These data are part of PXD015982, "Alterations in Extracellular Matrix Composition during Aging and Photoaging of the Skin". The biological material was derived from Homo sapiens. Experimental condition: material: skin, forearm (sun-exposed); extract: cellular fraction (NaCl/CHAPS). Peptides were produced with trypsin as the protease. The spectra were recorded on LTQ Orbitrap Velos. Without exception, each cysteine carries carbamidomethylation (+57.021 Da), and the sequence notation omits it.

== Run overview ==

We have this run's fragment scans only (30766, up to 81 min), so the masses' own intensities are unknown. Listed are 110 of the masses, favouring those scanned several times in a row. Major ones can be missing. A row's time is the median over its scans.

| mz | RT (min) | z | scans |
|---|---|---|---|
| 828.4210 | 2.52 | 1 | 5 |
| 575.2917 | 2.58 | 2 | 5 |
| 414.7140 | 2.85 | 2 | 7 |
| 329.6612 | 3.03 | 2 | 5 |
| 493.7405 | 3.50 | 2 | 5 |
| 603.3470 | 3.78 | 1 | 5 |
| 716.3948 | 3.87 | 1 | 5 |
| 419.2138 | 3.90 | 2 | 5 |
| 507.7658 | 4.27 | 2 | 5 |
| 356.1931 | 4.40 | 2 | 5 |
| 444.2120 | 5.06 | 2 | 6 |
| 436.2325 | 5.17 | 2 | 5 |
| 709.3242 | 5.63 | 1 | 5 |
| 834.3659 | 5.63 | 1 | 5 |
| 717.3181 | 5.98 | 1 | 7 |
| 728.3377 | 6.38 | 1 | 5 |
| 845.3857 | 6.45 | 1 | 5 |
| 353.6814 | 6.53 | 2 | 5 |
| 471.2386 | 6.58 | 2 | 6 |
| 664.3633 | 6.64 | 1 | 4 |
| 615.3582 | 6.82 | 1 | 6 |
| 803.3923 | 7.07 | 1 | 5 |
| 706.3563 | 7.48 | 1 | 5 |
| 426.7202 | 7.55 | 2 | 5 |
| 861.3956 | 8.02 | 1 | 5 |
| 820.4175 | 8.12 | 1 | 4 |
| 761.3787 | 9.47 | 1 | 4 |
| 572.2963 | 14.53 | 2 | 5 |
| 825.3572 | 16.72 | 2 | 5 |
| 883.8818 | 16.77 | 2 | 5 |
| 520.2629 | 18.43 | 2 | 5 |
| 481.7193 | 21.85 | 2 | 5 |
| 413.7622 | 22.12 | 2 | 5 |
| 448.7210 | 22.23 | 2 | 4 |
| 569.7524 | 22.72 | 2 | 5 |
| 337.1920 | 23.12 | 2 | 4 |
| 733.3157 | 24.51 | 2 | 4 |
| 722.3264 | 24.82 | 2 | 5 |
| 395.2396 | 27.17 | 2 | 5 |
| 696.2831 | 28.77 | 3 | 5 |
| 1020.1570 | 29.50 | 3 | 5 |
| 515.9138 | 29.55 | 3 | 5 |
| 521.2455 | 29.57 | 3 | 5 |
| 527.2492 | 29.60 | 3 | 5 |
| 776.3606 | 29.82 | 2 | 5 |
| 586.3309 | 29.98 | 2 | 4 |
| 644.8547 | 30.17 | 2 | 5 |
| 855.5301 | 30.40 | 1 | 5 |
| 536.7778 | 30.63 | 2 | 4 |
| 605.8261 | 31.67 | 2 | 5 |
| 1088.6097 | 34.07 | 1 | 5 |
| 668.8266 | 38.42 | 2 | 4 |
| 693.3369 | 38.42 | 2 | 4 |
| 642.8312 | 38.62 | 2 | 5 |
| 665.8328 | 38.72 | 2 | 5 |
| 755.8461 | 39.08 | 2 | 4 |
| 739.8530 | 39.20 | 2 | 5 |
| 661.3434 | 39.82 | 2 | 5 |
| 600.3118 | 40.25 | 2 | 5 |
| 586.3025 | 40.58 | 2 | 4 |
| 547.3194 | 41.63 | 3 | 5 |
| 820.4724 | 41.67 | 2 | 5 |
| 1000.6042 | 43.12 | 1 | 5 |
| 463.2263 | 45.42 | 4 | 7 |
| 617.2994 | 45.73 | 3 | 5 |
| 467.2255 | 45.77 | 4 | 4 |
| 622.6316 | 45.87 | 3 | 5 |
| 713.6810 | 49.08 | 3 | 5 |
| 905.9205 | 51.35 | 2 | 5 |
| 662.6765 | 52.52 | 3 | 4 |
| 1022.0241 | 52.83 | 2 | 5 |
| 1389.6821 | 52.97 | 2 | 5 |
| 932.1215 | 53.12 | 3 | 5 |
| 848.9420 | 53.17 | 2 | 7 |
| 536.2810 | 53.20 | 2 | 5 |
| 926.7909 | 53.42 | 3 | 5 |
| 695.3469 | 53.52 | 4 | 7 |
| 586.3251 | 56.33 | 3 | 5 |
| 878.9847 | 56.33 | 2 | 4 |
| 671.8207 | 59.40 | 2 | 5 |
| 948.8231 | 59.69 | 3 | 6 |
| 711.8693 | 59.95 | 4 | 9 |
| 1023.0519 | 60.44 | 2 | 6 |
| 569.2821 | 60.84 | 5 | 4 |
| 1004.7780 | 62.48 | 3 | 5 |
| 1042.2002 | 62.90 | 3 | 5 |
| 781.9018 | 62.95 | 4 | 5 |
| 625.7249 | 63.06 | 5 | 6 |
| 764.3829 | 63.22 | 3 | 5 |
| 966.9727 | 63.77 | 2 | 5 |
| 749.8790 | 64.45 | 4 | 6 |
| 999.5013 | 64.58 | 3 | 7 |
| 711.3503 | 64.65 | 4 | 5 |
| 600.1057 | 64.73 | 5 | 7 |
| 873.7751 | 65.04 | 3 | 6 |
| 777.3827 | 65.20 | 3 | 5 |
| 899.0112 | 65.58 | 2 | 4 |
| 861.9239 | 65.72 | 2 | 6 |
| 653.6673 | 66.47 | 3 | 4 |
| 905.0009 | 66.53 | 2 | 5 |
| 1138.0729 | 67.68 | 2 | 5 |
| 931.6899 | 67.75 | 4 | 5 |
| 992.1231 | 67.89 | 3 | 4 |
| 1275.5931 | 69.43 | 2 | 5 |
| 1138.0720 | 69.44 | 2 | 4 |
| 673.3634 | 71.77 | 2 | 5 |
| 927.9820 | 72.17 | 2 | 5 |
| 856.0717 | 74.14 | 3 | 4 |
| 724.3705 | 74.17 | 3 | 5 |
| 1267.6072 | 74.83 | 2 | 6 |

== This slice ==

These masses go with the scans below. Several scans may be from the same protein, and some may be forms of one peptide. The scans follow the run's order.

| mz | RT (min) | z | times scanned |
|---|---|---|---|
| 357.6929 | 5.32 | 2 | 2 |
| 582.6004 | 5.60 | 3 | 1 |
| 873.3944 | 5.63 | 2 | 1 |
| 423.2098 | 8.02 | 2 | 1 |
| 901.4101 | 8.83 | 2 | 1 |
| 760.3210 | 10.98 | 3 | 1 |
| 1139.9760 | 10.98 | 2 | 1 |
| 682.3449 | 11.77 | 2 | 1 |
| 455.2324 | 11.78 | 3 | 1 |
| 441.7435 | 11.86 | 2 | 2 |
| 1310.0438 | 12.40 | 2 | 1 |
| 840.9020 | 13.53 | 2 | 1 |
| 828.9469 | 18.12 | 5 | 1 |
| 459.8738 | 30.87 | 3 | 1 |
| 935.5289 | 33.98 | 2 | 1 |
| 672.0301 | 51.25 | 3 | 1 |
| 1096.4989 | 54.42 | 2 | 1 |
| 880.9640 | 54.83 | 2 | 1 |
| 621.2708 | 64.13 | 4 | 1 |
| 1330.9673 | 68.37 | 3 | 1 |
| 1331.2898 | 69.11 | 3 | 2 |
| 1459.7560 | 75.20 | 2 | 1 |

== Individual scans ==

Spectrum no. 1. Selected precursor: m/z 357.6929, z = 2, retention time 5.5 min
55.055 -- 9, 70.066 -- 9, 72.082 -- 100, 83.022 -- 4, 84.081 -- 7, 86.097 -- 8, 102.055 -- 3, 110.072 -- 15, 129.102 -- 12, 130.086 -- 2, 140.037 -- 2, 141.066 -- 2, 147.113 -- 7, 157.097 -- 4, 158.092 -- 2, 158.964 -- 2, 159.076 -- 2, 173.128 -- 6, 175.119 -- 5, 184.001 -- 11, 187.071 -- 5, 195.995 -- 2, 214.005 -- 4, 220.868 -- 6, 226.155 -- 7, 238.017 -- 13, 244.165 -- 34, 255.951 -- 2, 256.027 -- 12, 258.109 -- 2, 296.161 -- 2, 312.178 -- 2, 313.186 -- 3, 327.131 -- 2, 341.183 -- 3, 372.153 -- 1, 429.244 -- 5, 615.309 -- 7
Fragment ions: y1 147.11, y2 244.17, y4 429.24, y6 615.31, b2 157.10, y1-NH3 130.09, y2-H2O 226.16, y3-NH3 341.18, a2 129.10, int. GE-CO 159.08, int. GE 187.07, int. GEA 258.11, int. GEAN 372.15, immonium P 70.07, immonium V 72.08, immonium K-NH3 84.08, immonium E 102.06
Best hit: VGEANPK - 0.99

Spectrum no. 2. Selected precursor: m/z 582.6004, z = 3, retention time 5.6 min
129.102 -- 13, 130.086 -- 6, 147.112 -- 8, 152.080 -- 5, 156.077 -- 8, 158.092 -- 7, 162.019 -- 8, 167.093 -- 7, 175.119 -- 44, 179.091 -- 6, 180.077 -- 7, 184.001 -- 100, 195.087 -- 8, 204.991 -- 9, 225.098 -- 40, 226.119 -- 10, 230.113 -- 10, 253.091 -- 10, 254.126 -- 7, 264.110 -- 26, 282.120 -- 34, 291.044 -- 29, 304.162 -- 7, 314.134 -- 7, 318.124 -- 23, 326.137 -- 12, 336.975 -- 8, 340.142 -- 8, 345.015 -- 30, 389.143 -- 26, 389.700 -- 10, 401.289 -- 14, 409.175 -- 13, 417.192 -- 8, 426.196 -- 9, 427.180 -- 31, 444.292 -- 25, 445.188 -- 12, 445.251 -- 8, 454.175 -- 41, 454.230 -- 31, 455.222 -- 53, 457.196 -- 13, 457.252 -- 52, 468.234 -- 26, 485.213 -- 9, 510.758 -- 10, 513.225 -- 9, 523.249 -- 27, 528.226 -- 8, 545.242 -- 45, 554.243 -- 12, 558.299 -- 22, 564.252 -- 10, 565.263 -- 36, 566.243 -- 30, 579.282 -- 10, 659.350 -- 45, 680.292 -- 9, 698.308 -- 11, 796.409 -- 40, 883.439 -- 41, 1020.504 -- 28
Fragment ions: y1 175.12, y4 457.25, y5 558.30, y6 659.35, y7 796.41, y8 883.44, y9 1020.50, y9++ 510.76, y10++ 579.28, b3 282.12, y1-NH3 158.09, y7-H2O++ 389.70, b3-H2O 264.11, a3 254.13
Best hit: SGHSGYHHSHTTPQGR - 0.99

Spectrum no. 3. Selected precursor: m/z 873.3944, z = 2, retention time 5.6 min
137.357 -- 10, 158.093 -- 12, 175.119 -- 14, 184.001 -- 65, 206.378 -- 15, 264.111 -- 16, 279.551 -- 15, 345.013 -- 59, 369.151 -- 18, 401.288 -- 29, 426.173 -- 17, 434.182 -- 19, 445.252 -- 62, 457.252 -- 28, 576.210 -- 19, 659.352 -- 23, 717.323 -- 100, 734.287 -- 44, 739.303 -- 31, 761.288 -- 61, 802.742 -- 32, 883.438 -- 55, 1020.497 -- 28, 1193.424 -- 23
Same neutral mass as scan 2, at another charge and at about the same time. Shared peaks include scan 2's y1, y4, y6, y8 and y9.
Fragment ions: y1 175.12, y4 457.25, y6 659.35, y8 883.44, y9 1020.50, b4 369.15, b5 426.17, y1-NH3 158.09, b3-H2O 264.11
Best hit: SGHSGYHHSHTTPQGR - 0.90

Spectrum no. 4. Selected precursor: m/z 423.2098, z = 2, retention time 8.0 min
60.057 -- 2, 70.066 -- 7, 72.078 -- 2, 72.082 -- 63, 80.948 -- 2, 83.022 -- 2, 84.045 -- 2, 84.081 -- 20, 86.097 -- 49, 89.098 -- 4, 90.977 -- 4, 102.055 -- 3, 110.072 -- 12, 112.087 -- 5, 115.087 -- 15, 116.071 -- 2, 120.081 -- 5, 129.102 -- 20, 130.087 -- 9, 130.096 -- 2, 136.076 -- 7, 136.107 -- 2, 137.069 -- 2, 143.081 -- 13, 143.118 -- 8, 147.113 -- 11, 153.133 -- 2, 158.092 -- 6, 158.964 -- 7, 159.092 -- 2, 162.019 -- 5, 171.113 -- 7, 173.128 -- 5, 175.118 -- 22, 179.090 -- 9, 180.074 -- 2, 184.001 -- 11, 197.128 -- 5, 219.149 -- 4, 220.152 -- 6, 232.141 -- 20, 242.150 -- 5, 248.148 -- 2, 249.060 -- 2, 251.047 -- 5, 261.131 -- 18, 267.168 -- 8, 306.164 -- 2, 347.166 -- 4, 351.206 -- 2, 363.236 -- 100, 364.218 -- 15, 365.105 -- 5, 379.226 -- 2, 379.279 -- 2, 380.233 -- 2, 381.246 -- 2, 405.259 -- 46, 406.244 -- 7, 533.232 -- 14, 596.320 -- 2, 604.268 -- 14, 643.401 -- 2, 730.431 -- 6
Fragment ions: y1 175.12, y2 232.14, y3 347.17, y5 533.23, y6 604.27, b2 143.08, b3 242.15, y1-NH3 158.09, a2 115.09, immonium V 72.08, immonium E-H2O 84.05, immonium E 102.06, immonium R-NH3 112.09
Best hit: AAVAGEDGR - 0.99

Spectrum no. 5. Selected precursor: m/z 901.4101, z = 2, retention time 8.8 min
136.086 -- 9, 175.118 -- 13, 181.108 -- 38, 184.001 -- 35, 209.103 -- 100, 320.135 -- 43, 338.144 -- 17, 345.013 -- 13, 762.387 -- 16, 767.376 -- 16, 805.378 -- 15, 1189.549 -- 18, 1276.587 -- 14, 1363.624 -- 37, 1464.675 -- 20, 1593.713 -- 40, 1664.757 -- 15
Fragment ions: y1 175.12, y7 805.38, y12 1189.55, y13 1276.59, y14 1363.62, y15 1464.68, y16 1593.71, y17 1664.76, b2 209.10, b3 338.14, b3-H2O 320.14, a2 181.11
Best hit: HAETSSGGQAASSQEQAR - 0.90

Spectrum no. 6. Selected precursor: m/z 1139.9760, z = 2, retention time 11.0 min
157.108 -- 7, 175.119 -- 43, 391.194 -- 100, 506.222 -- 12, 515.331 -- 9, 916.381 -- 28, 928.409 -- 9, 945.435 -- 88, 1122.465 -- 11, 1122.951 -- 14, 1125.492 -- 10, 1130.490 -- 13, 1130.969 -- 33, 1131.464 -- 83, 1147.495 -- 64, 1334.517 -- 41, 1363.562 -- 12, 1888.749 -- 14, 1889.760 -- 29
Fragment ions: y1 175.12, y3 391.19, y4 506.22, y8 916.38, y12 1334.52, b9 945.44, b11 1147.50, b13 1363.56, b18 1888.75, y1-H2O 157.11, b9-NH3 928.41, b11-NH3 1130.49, prec-H2O++ 1130.97, prec-NH3++ 1131.46, b18 iso1 1889.76
Best hit: RQGSSVSQDSDSEGHSEDSER - 0.90

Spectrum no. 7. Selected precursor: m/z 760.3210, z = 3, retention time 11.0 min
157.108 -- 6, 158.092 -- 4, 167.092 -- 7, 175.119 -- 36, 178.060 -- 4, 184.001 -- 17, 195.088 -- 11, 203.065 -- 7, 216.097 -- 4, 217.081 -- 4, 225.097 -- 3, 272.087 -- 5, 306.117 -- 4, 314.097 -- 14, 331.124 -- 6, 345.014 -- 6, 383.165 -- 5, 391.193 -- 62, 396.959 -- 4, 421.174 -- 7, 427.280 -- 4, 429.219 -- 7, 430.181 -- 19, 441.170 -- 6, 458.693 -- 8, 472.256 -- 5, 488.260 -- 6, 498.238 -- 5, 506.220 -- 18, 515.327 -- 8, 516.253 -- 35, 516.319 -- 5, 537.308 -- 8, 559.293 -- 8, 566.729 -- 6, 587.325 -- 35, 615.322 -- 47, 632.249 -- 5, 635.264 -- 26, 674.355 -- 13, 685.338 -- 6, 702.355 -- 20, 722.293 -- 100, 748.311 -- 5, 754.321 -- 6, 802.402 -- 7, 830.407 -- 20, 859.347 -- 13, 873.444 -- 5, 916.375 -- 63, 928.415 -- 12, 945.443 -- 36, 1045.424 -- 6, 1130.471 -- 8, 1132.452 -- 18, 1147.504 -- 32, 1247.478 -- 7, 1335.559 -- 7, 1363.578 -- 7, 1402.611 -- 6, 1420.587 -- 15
Same neutral mass as scan 6, at another charge and at about the same time. Shared peaks include scan 6's b9, b11, b13, y1, y3, y4 and y8.
Fragment ions: y1 175.12, y3 391.19, y4 506.22, y5 635.26, y6 722.29, y7 859.35, y7++ 430.18, y8 916.38, y8++ 458.69, y9 1045.42, y10 1132.45, y10++ 566.73, y11 1247.48, b4 429.22, b5 516.25, b6 615.32, b7 702.36, b8 830.41, b9 945.44, b11 1147.50, b13 1363.58, b14 1420.59, y1-H2O 157.11, y1-NH3 158.09, y7-H2O++ 421.17, b5-H2O 498.24, b9-NH3 928.42, b11-NH3 1130.47, a5 488.26, a6 587.33, a7 674.36, prec-H2O+++ 754.32, int. GH-CO 167.09, int. GH 195.09, int. DS 203.07, int. SQ 216.10, int. SE 217.08, int. HS 225.10, int. SQD 331.12
Best hit: RQGSSVSQDSDSEGHSEDSER - 0.99

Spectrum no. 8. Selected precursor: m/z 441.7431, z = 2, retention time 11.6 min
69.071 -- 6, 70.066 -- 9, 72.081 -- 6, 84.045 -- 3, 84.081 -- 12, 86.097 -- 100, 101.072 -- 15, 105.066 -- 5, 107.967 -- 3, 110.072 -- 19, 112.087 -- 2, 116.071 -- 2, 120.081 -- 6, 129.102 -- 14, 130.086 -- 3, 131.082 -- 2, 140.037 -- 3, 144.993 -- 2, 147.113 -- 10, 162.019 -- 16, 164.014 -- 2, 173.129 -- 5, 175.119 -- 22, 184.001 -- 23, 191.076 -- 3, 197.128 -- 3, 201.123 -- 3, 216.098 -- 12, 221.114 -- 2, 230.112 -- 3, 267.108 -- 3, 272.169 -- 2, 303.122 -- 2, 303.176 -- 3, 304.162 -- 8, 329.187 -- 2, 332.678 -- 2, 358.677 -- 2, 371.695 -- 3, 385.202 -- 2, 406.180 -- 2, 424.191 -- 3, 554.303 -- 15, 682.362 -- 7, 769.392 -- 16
Fragment ions: y1 175.12, y2 304.16, y4 554.30, y5 682.36, y6 769.39, y6++ 385.20, b2 201.12, b3 329.19, y3-NH3 424.19, y5-H2O++ 332.68, a2 173.13, int. SQ 216.10, int. HE 267.11, immonium E-H2O 84.05, immonium L/I 86.10, immonium Q 101.07, immonium H 110.07, immonium R-NH3 112.09
Best hit: ISQIHER - 0.95

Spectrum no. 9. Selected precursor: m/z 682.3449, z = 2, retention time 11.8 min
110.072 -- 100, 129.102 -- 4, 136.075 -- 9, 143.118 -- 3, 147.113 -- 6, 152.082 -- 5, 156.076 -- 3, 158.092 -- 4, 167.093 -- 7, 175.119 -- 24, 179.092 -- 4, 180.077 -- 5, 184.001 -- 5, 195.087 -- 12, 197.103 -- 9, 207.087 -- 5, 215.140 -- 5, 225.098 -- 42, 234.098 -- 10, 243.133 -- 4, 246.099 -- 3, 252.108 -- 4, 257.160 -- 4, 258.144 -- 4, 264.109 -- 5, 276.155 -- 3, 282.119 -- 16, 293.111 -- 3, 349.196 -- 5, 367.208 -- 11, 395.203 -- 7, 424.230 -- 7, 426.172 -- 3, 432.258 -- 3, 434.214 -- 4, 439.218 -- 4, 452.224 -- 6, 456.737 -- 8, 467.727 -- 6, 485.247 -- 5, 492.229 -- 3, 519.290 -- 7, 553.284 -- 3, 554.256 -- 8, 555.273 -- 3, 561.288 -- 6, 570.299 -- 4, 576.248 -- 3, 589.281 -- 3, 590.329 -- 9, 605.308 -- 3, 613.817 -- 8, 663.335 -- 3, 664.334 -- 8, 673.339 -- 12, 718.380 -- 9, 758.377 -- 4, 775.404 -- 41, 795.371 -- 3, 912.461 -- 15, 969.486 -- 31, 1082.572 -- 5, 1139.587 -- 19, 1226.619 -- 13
Fragment ions: y1 175.12, y4 432.26, y5 519.29, y6 590.33, y7 718.38, y8 775.40, y9 912.46, y9++ 456.74, y10 969.49, y10++ 485.25, y11 1082.57, y12 1139.59, y12++ 570.30, y13 1226.62, y13++ 613.82, b2 225.10, b3 282.12, b4 395.20, b5 452.22, b6 589.28, y1-NH3 158.09, y2-NH3 257.16, y8-NH3 758.38, y12-H2O++ 561.29, y13-NH3++ 605.31, b2-H2O 207.09, b3-H2O 264.11, b5-H2O 434.21, a2 197.10, a4 367.21, a5 424.23, prec-H2O++ 673.34, int. GH-CO 167.09, int. GH 195.09, int. GHG 252.11, int. SGI 258.14, immonium H 110.07
Best hit: HSGIGHGQASSAVR - 0.99

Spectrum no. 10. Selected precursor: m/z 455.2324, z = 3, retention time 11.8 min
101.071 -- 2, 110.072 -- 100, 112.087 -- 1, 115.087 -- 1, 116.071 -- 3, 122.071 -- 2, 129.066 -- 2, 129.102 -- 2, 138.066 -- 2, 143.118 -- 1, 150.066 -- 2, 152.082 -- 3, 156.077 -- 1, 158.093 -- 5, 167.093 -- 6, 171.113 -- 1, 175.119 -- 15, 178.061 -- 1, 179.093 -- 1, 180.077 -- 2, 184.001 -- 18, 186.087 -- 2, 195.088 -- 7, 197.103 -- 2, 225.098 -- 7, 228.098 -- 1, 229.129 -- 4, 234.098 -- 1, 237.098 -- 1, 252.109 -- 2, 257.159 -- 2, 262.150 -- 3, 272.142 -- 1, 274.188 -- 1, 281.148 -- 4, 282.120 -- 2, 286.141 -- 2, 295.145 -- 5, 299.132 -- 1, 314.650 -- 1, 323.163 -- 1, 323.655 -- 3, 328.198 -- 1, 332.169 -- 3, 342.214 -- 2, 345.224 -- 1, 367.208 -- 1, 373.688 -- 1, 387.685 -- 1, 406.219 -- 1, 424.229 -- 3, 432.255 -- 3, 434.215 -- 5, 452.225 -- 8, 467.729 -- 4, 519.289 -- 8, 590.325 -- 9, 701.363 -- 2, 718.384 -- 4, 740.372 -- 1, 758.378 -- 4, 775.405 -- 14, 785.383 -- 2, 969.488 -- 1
Same neutral mass as scan 9, in a different charge state and at about the same time. Shared peaks include scan 9's b5, y1, y4, y5, y6, y7, y8 and y10.
Fragment ions: y1 175.12, y2 274.19, y3 345.22, y4 432.26, y5 519.29, y6 590.33, y7 718.38, y8 775.41, y10 969.49, b2 225.10, b3 282.12, b5 452.23, b6++ 295.15, b7++ 323.66, b8++ 387.69, y1-NH3 158.09, y2-NH3 257.16, y3-NH3 328.20, y7-NH3 701.36, y8-NH3 758.38, b5-H2O 434.22, b6-H2O++ 286.14, b7-H2O++ 314.65, a2 197.10, a5 424.23, int. GI-CO 143.12, int. GH-CO 167.09, int. GI 171.11, int. GQ 186.09, int. GH 195.09, int. GHG 252.11, immonium Q 101.07, immonium H 110.07, immonium R-NH3 112.09
Best hit: HSGIGHGQASSAVR - 0.99

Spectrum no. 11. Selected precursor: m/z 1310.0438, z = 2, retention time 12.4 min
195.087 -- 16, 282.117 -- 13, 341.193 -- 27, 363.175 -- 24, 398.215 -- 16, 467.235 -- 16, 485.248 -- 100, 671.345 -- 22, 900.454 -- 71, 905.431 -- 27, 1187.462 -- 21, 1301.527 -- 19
Fragment ions: y3 341.19, y4 398.22, y5 485.25, y7 671.35, y9 900.45, b13 1187.46, y5-H2O 467.24, prec-NH3++ 1301.53, int. GH 195.09, int. GHS 282.12
Best hit: GSSGSQASDSEGHSENSDTQSVSGHGK - 0.60

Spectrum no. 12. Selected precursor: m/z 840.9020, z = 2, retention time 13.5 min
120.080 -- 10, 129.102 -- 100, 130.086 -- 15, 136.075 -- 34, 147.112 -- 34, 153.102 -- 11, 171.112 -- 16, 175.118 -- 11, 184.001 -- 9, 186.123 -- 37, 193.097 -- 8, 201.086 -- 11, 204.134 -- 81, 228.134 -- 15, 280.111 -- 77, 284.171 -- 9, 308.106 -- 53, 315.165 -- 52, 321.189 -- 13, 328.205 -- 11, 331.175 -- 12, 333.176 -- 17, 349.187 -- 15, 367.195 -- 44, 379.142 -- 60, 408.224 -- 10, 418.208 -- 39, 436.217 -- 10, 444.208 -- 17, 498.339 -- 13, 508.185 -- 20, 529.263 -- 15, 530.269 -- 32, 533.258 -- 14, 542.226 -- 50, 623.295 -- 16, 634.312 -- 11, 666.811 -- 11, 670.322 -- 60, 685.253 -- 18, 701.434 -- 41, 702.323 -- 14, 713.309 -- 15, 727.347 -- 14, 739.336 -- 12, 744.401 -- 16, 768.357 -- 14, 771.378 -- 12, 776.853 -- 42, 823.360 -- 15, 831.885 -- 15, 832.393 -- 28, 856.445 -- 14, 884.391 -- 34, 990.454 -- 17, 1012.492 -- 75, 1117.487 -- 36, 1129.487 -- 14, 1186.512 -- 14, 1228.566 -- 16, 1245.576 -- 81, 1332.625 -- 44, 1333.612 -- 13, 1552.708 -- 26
Fragment ions: y1 147.11, y2 204.13, y3 367.20, y10 1245.58, y10++ 623.30, y11 1332.63, y11++ 666.81, y13 1552.71, y13++ 776.85, b2 186.12, b3 349.19, b4 436.22, b6 634.31, b7 771.38, b12++ 739.34, y1-H2O 129.10, y1-NH3 130.09, y10-NH3 1228.57, b3-H2O 331.18, b4-H2O 418.21, a3 321.19, a4 408.22, prec-NH3++ 832.39, immonium Y 136.08
Best hit: KGYSPTHREEEYGK - 0.99

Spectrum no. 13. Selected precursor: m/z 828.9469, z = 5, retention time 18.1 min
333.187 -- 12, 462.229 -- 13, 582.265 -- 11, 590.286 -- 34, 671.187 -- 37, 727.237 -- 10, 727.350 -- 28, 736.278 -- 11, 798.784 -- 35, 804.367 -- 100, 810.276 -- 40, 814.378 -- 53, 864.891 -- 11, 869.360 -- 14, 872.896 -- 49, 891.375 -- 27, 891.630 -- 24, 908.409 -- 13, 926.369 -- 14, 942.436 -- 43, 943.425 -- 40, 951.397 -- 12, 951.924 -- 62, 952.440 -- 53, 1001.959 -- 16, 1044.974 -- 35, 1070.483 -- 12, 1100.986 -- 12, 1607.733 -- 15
Fragment ions: y3 333.19, y4 462.23, y5 590.29, y6 727.35, y7 814.38, y8 942.44, y9 1070.48, y15 1607.73, y15++ 804.37, y16++ 872.90, y16+++ 582.27, y17++ 908.41, y18++ 951.92, y20++ 1044.97, y18-NH3++ 943.43
Best hit: GYSGSQASDNEGHSEDSDTQSVSAHGQAGSHQQSHQESAR - 0.90

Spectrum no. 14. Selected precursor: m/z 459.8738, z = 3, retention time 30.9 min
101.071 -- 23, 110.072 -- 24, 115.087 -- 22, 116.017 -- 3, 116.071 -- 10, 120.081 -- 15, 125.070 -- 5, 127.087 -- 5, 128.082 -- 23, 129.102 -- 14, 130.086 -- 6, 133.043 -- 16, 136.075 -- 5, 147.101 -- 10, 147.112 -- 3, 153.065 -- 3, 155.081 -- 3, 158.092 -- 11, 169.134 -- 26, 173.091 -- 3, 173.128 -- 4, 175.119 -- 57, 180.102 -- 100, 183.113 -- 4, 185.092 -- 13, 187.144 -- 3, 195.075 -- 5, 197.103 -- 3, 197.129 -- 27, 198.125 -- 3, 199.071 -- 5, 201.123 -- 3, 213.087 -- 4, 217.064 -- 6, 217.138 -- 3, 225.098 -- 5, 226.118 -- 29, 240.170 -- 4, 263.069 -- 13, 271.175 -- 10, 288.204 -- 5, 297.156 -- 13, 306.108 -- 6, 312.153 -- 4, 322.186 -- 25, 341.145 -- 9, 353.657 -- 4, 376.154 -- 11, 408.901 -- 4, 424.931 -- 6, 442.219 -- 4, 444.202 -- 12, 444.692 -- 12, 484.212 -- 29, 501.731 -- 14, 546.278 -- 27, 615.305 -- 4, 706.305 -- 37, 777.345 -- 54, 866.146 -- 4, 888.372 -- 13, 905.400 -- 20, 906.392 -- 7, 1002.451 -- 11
Fragment ions: y1 175.12, y2 322.19, y4 546.28, y5 706.31, y5++ 353.66, y6 777.35, y7 905.40, y8 1002.45, y8++ 501.73, b3 376.15, y1-NH3 158.09, y3-NH3 442.22, y7-NH3 888.37, y7-H2O++ 444.20, y7-NH3++ 444.69, b2-CH4SO 197.13, b3-CH4SO 312.15, int. DP-CO 185.09, int. SH-CO 197.10, int. PQ-CO 198.13, int. DP 213.09, int. SH 225.10, int. PQ 226.12, int. M[+15.9949]D 263.07, int. PQA 297.16, int. DPQ 341.15, immonium Q 101.07, immonium H 110.07, immonium F 120.08, immonium C(cam) 133.04
Best hit: LM[+15.9949]DPQACSHFR - 0.99

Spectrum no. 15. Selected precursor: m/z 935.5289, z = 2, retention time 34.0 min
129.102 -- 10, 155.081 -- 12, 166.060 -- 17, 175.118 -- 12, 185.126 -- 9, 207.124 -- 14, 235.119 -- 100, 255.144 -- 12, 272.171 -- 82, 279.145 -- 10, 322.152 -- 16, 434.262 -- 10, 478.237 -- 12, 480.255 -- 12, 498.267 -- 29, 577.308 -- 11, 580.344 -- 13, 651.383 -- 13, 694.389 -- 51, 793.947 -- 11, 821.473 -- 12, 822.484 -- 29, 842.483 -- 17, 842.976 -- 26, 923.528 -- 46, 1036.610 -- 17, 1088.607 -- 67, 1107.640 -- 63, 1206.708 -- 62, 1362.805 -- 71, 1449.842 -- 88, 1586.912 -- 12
Fragment ions: y1 175.12, y2 272.17, y4 498.27, y6 694.39, y7 822.48, y8 923.53, y9 1036.61, y10 1107.64, y11 1206.71, y13 1362.81, y14 1449.84, y15 1586.91, y15++ 793.95, y16++ 842.48, y2-NH3 255.14, y4-H2O 480.26, int. AL 185.13, int. PH-CO 207.12, int. PH 235.12, int. SPH 322.15, int. PHSGV 478.24, int. PHSGVV 577.31
Best hit: VSPHSGVVALTKPVPEPR - 0.99

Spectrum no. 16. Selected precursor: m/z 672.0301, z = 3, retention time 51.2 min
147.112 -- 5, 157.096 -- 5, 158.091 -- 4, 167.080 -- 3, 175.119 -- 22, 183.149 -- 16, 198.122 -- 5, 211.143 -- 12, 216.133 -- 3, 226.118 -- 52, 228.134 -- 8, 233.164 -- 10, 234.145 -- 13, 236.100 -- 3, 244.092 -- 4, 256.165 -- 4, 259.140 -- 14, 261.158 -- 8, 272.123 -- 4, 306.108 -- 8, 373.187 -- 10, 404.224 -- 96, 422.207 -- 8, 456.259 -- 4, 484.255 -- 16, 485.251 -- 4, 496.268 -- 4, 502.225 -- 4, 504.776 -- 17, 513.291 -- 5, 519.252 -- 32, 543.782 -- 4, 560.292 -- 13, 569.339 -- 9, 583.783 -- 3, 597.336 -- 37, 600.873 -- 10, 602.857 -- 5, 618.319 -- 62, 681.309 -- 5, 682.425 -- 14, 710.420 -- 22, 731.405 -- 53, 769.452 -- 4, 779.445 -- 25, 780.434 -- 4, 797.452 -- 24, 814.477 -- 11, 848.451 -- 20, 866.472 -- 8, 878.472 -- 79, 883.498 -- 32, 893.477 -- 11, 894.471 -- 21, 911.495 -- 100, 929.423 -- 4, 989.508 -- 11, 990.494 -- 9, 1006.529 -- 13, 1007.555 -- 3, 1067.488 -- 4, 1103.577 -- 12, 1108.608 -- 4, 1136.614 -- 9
Fragment ions: y1 175.12, y4 404.22, y5 519.25, y6 618.32, y7 731.41, y8 878.47, y9 1006.53, y10 1103.58, b4 484.26, b5 597.34, b6 710.42, b7 797.45, b8 911.50, b9++ 504.78, b10 1136.61, y1-NH3 158.09, y2-NH3 259.14, y5-NH3 502.23, y9-NH3 989.51, y10-NH3++ 543.78, b7-H2O 779.45, b8-H2O 893.48, b8-NH3 894.47, b9-NH3++ 496.27, b10-NH3++ 560.29, a4 456.26, a5 569.34, a6 682.43, a7 769.45, a8 883.50, a10 1108.61, int. PQ-CO 198.12, int. PQ 226.12, int. FI-CO 233.16, int. DGA 244.09, int. FI 261.16, int. VDG 272.12, int. PQF 373.19
Best hit: RPTELLSNPQFIVDGATR - 0.99

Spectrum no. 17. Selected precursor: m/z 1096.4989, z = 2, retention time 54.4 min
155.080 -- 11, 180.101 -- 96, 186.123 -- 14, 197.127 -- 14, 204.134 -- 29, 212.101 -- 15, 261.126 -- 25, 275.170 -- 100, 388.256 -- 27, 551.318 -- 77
Fragment ions: y2 275.17, y3 388.26, y4 551.32
Best hit: SSN[+0.9840]RERYDNLEM[+15.9949]EYLQK - 0.25 or SSNRERYDN[+0.9840]LEM[+15.9949]EYLQK - 0.20

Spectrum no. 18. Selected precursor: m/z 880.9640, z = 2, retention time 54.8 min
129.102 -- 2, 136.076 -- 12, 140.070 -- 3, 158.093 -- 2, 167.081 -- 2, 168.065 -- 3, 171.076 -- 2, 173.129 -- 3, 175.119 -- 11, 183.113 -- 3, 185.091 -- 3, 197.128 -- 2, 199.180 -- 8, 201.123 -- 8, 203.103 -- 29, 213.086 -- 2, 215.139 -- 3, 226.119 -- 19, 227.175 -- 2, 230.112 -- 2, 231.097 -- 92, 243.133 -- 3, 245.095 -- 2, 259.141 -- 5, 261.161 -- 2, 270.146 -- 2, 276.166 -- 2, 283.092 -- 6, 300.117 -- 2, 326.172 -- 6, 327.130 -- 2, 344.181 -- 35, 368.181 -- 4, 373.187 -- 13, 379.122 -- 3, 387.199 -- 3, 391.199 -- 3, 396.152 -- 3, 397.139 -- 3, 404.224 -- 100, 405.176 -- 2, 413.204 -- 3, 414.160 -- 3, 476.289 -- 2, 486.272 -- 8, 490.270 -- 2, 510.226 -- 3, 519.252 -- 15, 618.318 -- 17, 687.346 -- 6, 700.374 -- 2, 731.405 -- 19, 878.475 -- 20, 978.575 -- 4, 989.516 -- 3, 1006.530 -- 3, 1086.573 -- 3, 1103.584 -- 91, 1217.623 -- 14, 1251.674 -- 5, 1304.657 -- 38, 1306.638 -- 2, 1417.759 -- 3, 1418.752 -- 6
Relative to scan 16, this peptide measures about 253.16 Da lighter. Recurring here: that scan's y1, y4, y5, y6, y7, y8, y9 and y10. Moved by the same mass: that scan's b4 to 231.10 (b2 here), b5 to 344.18 (b3 here).
Fragment ions: y1 175.12, y2 276.17, y4 404.22, y5 519.25, y6 618.32, y7 731.41, y8 878.48, y9 1006.53, y10 1103.58, y11 1217.62, y12 1304.66, b2 231.10, b3 344.18, y1-NH3 158.09, y2-NH3 259.14, y4-NH3 387.20, y13-H2O++ 700.37, b2-H2O 213.09, b3-H2O 326.17, a2 203.10, int. LS-CO 173.13, int. LS-H2O 183.11, int. LL-CO 199.18, int. LS 201.12, int. EL-CO 215.14, int. PQ 226.12, int. LL 227.18, int. GAT 230.11, int. EL 243.13, int. FI 261.16, int. PQF 373.19, int. PQFI 486.27
Best hit: TELLSNPQFIVDGATR - 0.99

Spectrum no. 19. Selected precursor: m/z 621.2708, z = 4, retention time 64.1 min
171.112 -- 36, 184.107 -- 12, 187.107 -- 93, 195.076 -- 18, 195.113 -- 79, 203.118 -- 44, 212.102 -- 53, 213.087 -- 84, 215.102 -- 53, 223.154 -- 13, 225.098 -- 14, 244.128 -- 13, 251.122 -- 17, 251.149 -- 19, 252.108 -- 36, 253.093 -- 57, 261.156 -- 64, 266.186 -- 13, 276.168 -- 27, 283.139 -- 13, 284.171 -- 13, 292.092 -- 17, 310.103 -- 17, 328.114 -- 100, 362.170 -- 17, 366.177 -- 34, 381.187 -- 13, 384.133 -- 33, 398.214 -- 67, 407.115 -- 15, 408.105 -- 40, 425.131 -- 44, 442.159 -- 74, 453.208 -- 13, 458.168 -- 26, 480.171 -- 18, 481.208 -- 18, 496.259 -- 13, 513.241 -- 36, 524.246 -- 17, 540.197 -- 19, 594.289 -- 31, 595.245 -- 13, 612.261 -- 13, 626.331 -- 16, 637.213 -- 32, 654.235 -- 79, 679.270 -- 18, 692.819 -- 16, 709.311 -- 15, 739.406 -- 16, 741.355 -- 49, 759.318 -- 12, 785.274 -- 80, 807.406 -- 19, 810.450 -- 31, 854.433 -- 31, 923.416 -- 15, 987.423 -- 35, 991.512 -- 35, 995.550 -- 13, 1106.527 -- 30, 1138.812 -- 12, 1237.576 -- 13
Fragment ions: y2 261.16, y3 398.21, y4 513.24, y5 626.33, y6 741.36, y7 854.43, y8 991.51, y8++ 496.26, y9 1106.53, y10 1237.58, y11++ 692.82, b2 212.10, b4 442.16, b6 654.24, b7 785.27, y2-NH3 244.13, y3-NH3 381.19, y6-H2O++ 362.17, b2-NH3 195.08, b3-NH3 310.10, b4-NH3 425.13, b6-NH3 637.21, a2 184.11, int. VD-CO 187.11, int. PD 213.09, int. VD 215.10, int. HL-CO 223.15, int. DH-CO 225.10, int. HL 251.15, int. HN 252.11, int. DH 253.09, int. PDD 328.11, int. DHL 366.18, int. MDH 384.13, int. DHLD 481.21, int. PDDPD 540.20
Best hit: NPDDPDMVDVFMDHLDIDHNK - 0.99

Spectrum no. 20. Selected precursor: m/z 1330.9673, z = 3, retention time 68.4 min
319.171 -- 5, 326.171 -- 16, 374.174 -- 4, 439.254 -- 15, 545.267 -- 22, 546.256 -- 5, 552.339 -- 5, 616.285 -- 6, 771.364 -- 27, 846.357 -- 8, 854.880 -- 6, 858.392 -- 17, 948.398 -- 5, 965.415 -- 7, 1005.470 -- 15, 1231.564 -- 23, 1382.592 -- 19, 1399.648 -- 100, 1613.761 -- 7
Fragment ions: y3 319.17, y5 545.27, y7 771.36, y8 858.39, y9 1005.47, y11 1231.56, y11++ 616.29, y13 1399.65, y15 1613.76, b8 965.42, b13 1382.59, b8-NH3 948.40, int. PVE 326.17, int. PEF 374.17, int. PVEL 439.25, int. PVELI 552.34
Best hit: LHDNQNGWSGDSAPVELILSDETLPAPEFSPEPESGR - 0.90

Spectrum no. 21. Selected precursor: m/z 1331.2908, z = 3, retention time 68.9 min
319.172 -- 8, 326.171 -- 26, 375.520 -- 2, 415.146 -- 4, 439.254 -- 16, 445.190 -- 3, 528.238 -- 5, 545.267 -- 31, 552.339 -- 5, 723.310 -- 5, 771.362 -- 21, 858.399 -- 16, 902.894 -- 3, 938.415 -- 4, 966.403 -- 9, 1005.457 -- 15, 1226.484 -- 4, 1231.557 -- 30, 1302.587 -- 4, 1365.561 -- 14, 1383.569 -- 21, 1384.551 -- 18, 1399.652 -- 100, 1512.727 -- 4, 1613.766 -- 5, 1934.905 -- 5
Relative to scan 20, this peptide measures about 0.97 Da heavier. Recurring here: that scan's y3, y5, y7, y8, y9, y11, y13 and y15. Moved by the same mass: scan 20's b8 to 966.40, b13 to 1383.57.
Fragment ions: y3 319.17, y5 545.27, y7 771.36, y8 858.40, y9 1005.46, y11 1231.56, y12 1302.59, y13 1399.65, y14 1512.73, y15 1613.77, b6 723.31, b8 966.40, b13 1383.57, b18 1934.91, y5-NH3 528.24, b13-H2O 1365.56, b17-NH3++ 902.89, a8 938.42, int. PVE 326.17, int. PVEL 439.25, int. LSDE 445.19, int. PVELI 552.34
Best hit: LHDNQN[+0.9840]GWSGDSAPVELILSDETLPAPEFSPEPESGR - 0.75 or LHDN[+0.9840]QNGWSGDSAPVELILSDETLPAPEFSPEPESGR - 0.10

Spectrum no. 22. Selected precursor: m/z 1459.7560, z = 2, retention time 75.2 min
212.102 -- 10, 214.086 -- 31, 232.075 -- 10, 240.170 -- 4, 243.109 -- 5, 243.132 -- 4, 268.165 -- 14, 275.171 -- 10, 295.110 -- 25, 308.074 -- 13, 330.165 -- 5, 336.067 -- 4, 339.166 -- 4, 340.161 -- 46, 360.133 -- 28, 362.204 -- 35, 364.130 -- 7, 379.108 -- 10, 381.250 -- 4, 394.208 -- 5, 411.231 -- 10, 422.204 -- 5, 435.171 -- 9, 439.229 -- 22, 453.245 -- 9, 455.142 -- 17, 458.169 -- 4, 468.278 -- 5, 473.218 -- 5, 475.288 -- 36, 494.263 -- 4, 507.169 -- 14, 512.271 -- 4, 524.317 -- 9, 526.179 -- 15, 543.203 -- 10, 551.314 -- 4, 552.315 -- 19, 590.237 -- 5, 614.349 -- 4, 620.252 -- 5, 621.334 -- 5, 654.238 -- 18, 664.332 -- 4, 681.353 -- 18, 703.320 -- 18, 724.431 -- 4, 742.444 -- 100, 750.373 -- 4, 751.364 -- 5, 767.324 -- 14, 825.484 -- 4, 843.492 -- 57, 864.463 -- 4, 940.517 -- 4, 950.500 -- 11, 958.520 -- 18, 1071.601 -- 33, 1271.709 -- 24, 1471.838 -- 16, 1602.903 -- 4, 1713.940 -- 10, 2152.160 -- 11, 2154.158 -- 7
Fragment ions: y3 275.17, y4 362.20, y5 475.29, y8 742.44, y9 843.49, y10 958.52, y11 1071.60, y13 1271.71, y15 1471.84, y21 2152.16, b2 295.11, b3 455.14, b4 526.18, b5 654.24, b6 767.32, y8-H2O 724.43, y9-H2O 825.48, y10-H2O 940.52, b5-CH4SO 590.24, b6-CH4SO 703.32, int. PN 212.10, int. CA 232.08, int. NQ 243.11, int. LE 243.13, int. PGI 268.17, int. M[+15.9949]C 308.07, int. LES 330.17, int. PNQ 340.16, int. CAQ 360.13, int. M[+15.9949]CA 379.11, int. PGIL 381.25, int. PNQV 439.23, int. QLPN 453.25, int. PGILS 468.28, int. CAQL 473.22, int. M[+15.9949]CAQ 507.17, int. PNQVL 552.32, int. PNQVLE 681.35
Best hit: FM[+15.9949]CAQLPNQVLESISIIDTPGILSGAK - 0.99

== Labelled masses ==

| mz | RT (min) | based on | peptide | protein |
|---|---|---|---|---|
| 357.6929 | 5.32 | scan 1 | VGEANPK | CA1 |
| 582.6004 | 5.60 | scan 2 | SGHSGYHHSHTTPQGR | FLG |
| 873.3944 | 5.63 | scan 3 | SGHSGYHHSHTTPQGR | FLG |
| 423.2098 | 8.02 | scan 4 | AAVAGEDGR | HNRNPC (or a close relative) |
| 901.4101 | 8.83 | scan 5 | HAETSSGGQAASSQEQAR | FLG |
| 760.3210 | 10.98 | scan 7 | RQGSSVSQDSDSEGHSEDSER | FLG |
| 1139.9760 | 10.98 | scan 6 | RQGSSVSQDSDSEGHSEDSER | FLG |
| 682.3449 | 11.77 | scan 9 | HSGIGHGQASSAVR | FLG |
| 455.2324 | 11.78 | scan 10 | HSGIGHGQASSAVR | FLG |
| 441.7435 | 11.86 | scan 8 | ISQIHER | PGM5 |
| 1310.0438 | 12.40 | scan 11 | GSSGSQASDSEGHSENSDTQSVSGHGK (uncertain) | FLG, if the peptide is right |
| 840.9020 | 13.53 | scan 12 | KGYSPTHREEEYGK | FLG |
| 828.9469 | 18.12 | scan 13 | GYSGSQASDNEGHSEDSDTQSVSAHGQAGSHQQSHQESAR | FLG |
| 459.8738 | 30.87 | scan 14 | LM[+15.9949]DPQACSHFR | CMA1 |
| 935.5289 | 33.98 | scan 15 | VSPHSGVVALTKPVPEPR | FBLN1 |
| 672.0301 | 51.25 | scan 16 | RPTELLSNPQFIVDGATR | CAPN1 |
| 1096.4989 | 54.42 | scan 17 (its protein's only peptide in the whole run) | SSN[+0.9840]RERYDNLEM[+15.9949]EYLQK (only a guess) | NUP133, if the peptide is right (rests on one peptide) |
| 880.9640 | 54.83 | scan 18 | TELLSNPQFIVDGATR | CAPN1 |
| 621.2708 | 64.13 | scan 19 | NPDDPDMVDVFMDHLDIDHNK | FLG |
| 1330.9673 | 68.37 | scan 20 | LHDNQNGWSGDSAPVELILSDETLPAPEFSPEPESGR | A1BG |
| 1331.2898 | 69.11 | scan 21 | LHDNQN[+0.9840]GWSGDSAPVELILSDETLPAPEFSPEPESGR (site uncertain) | A1BG |
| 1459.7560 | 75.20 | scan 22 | FM[+15.9949]CAQLPNQVLESISIIDTPGILSGAK | EHD2 |

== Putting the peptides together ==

- Scans 2, 3, 5, 6, 7, 9, 10, 12, 13 and 19: 7 peptides of Filaggrin (FLG, P20930). These scans cover residues 47-67, 162-175, 941-961, 1512-1527, 1657-1674, 2019-2032 and 2686-2725 of its 4061 residues. Scan 11 may belong here too.
- Scans 16 and 18: 2 peptides of Calpain-1 catalytic subunit (CAPN1, P07384). These scans cover residues 87-104 of its 714 residues.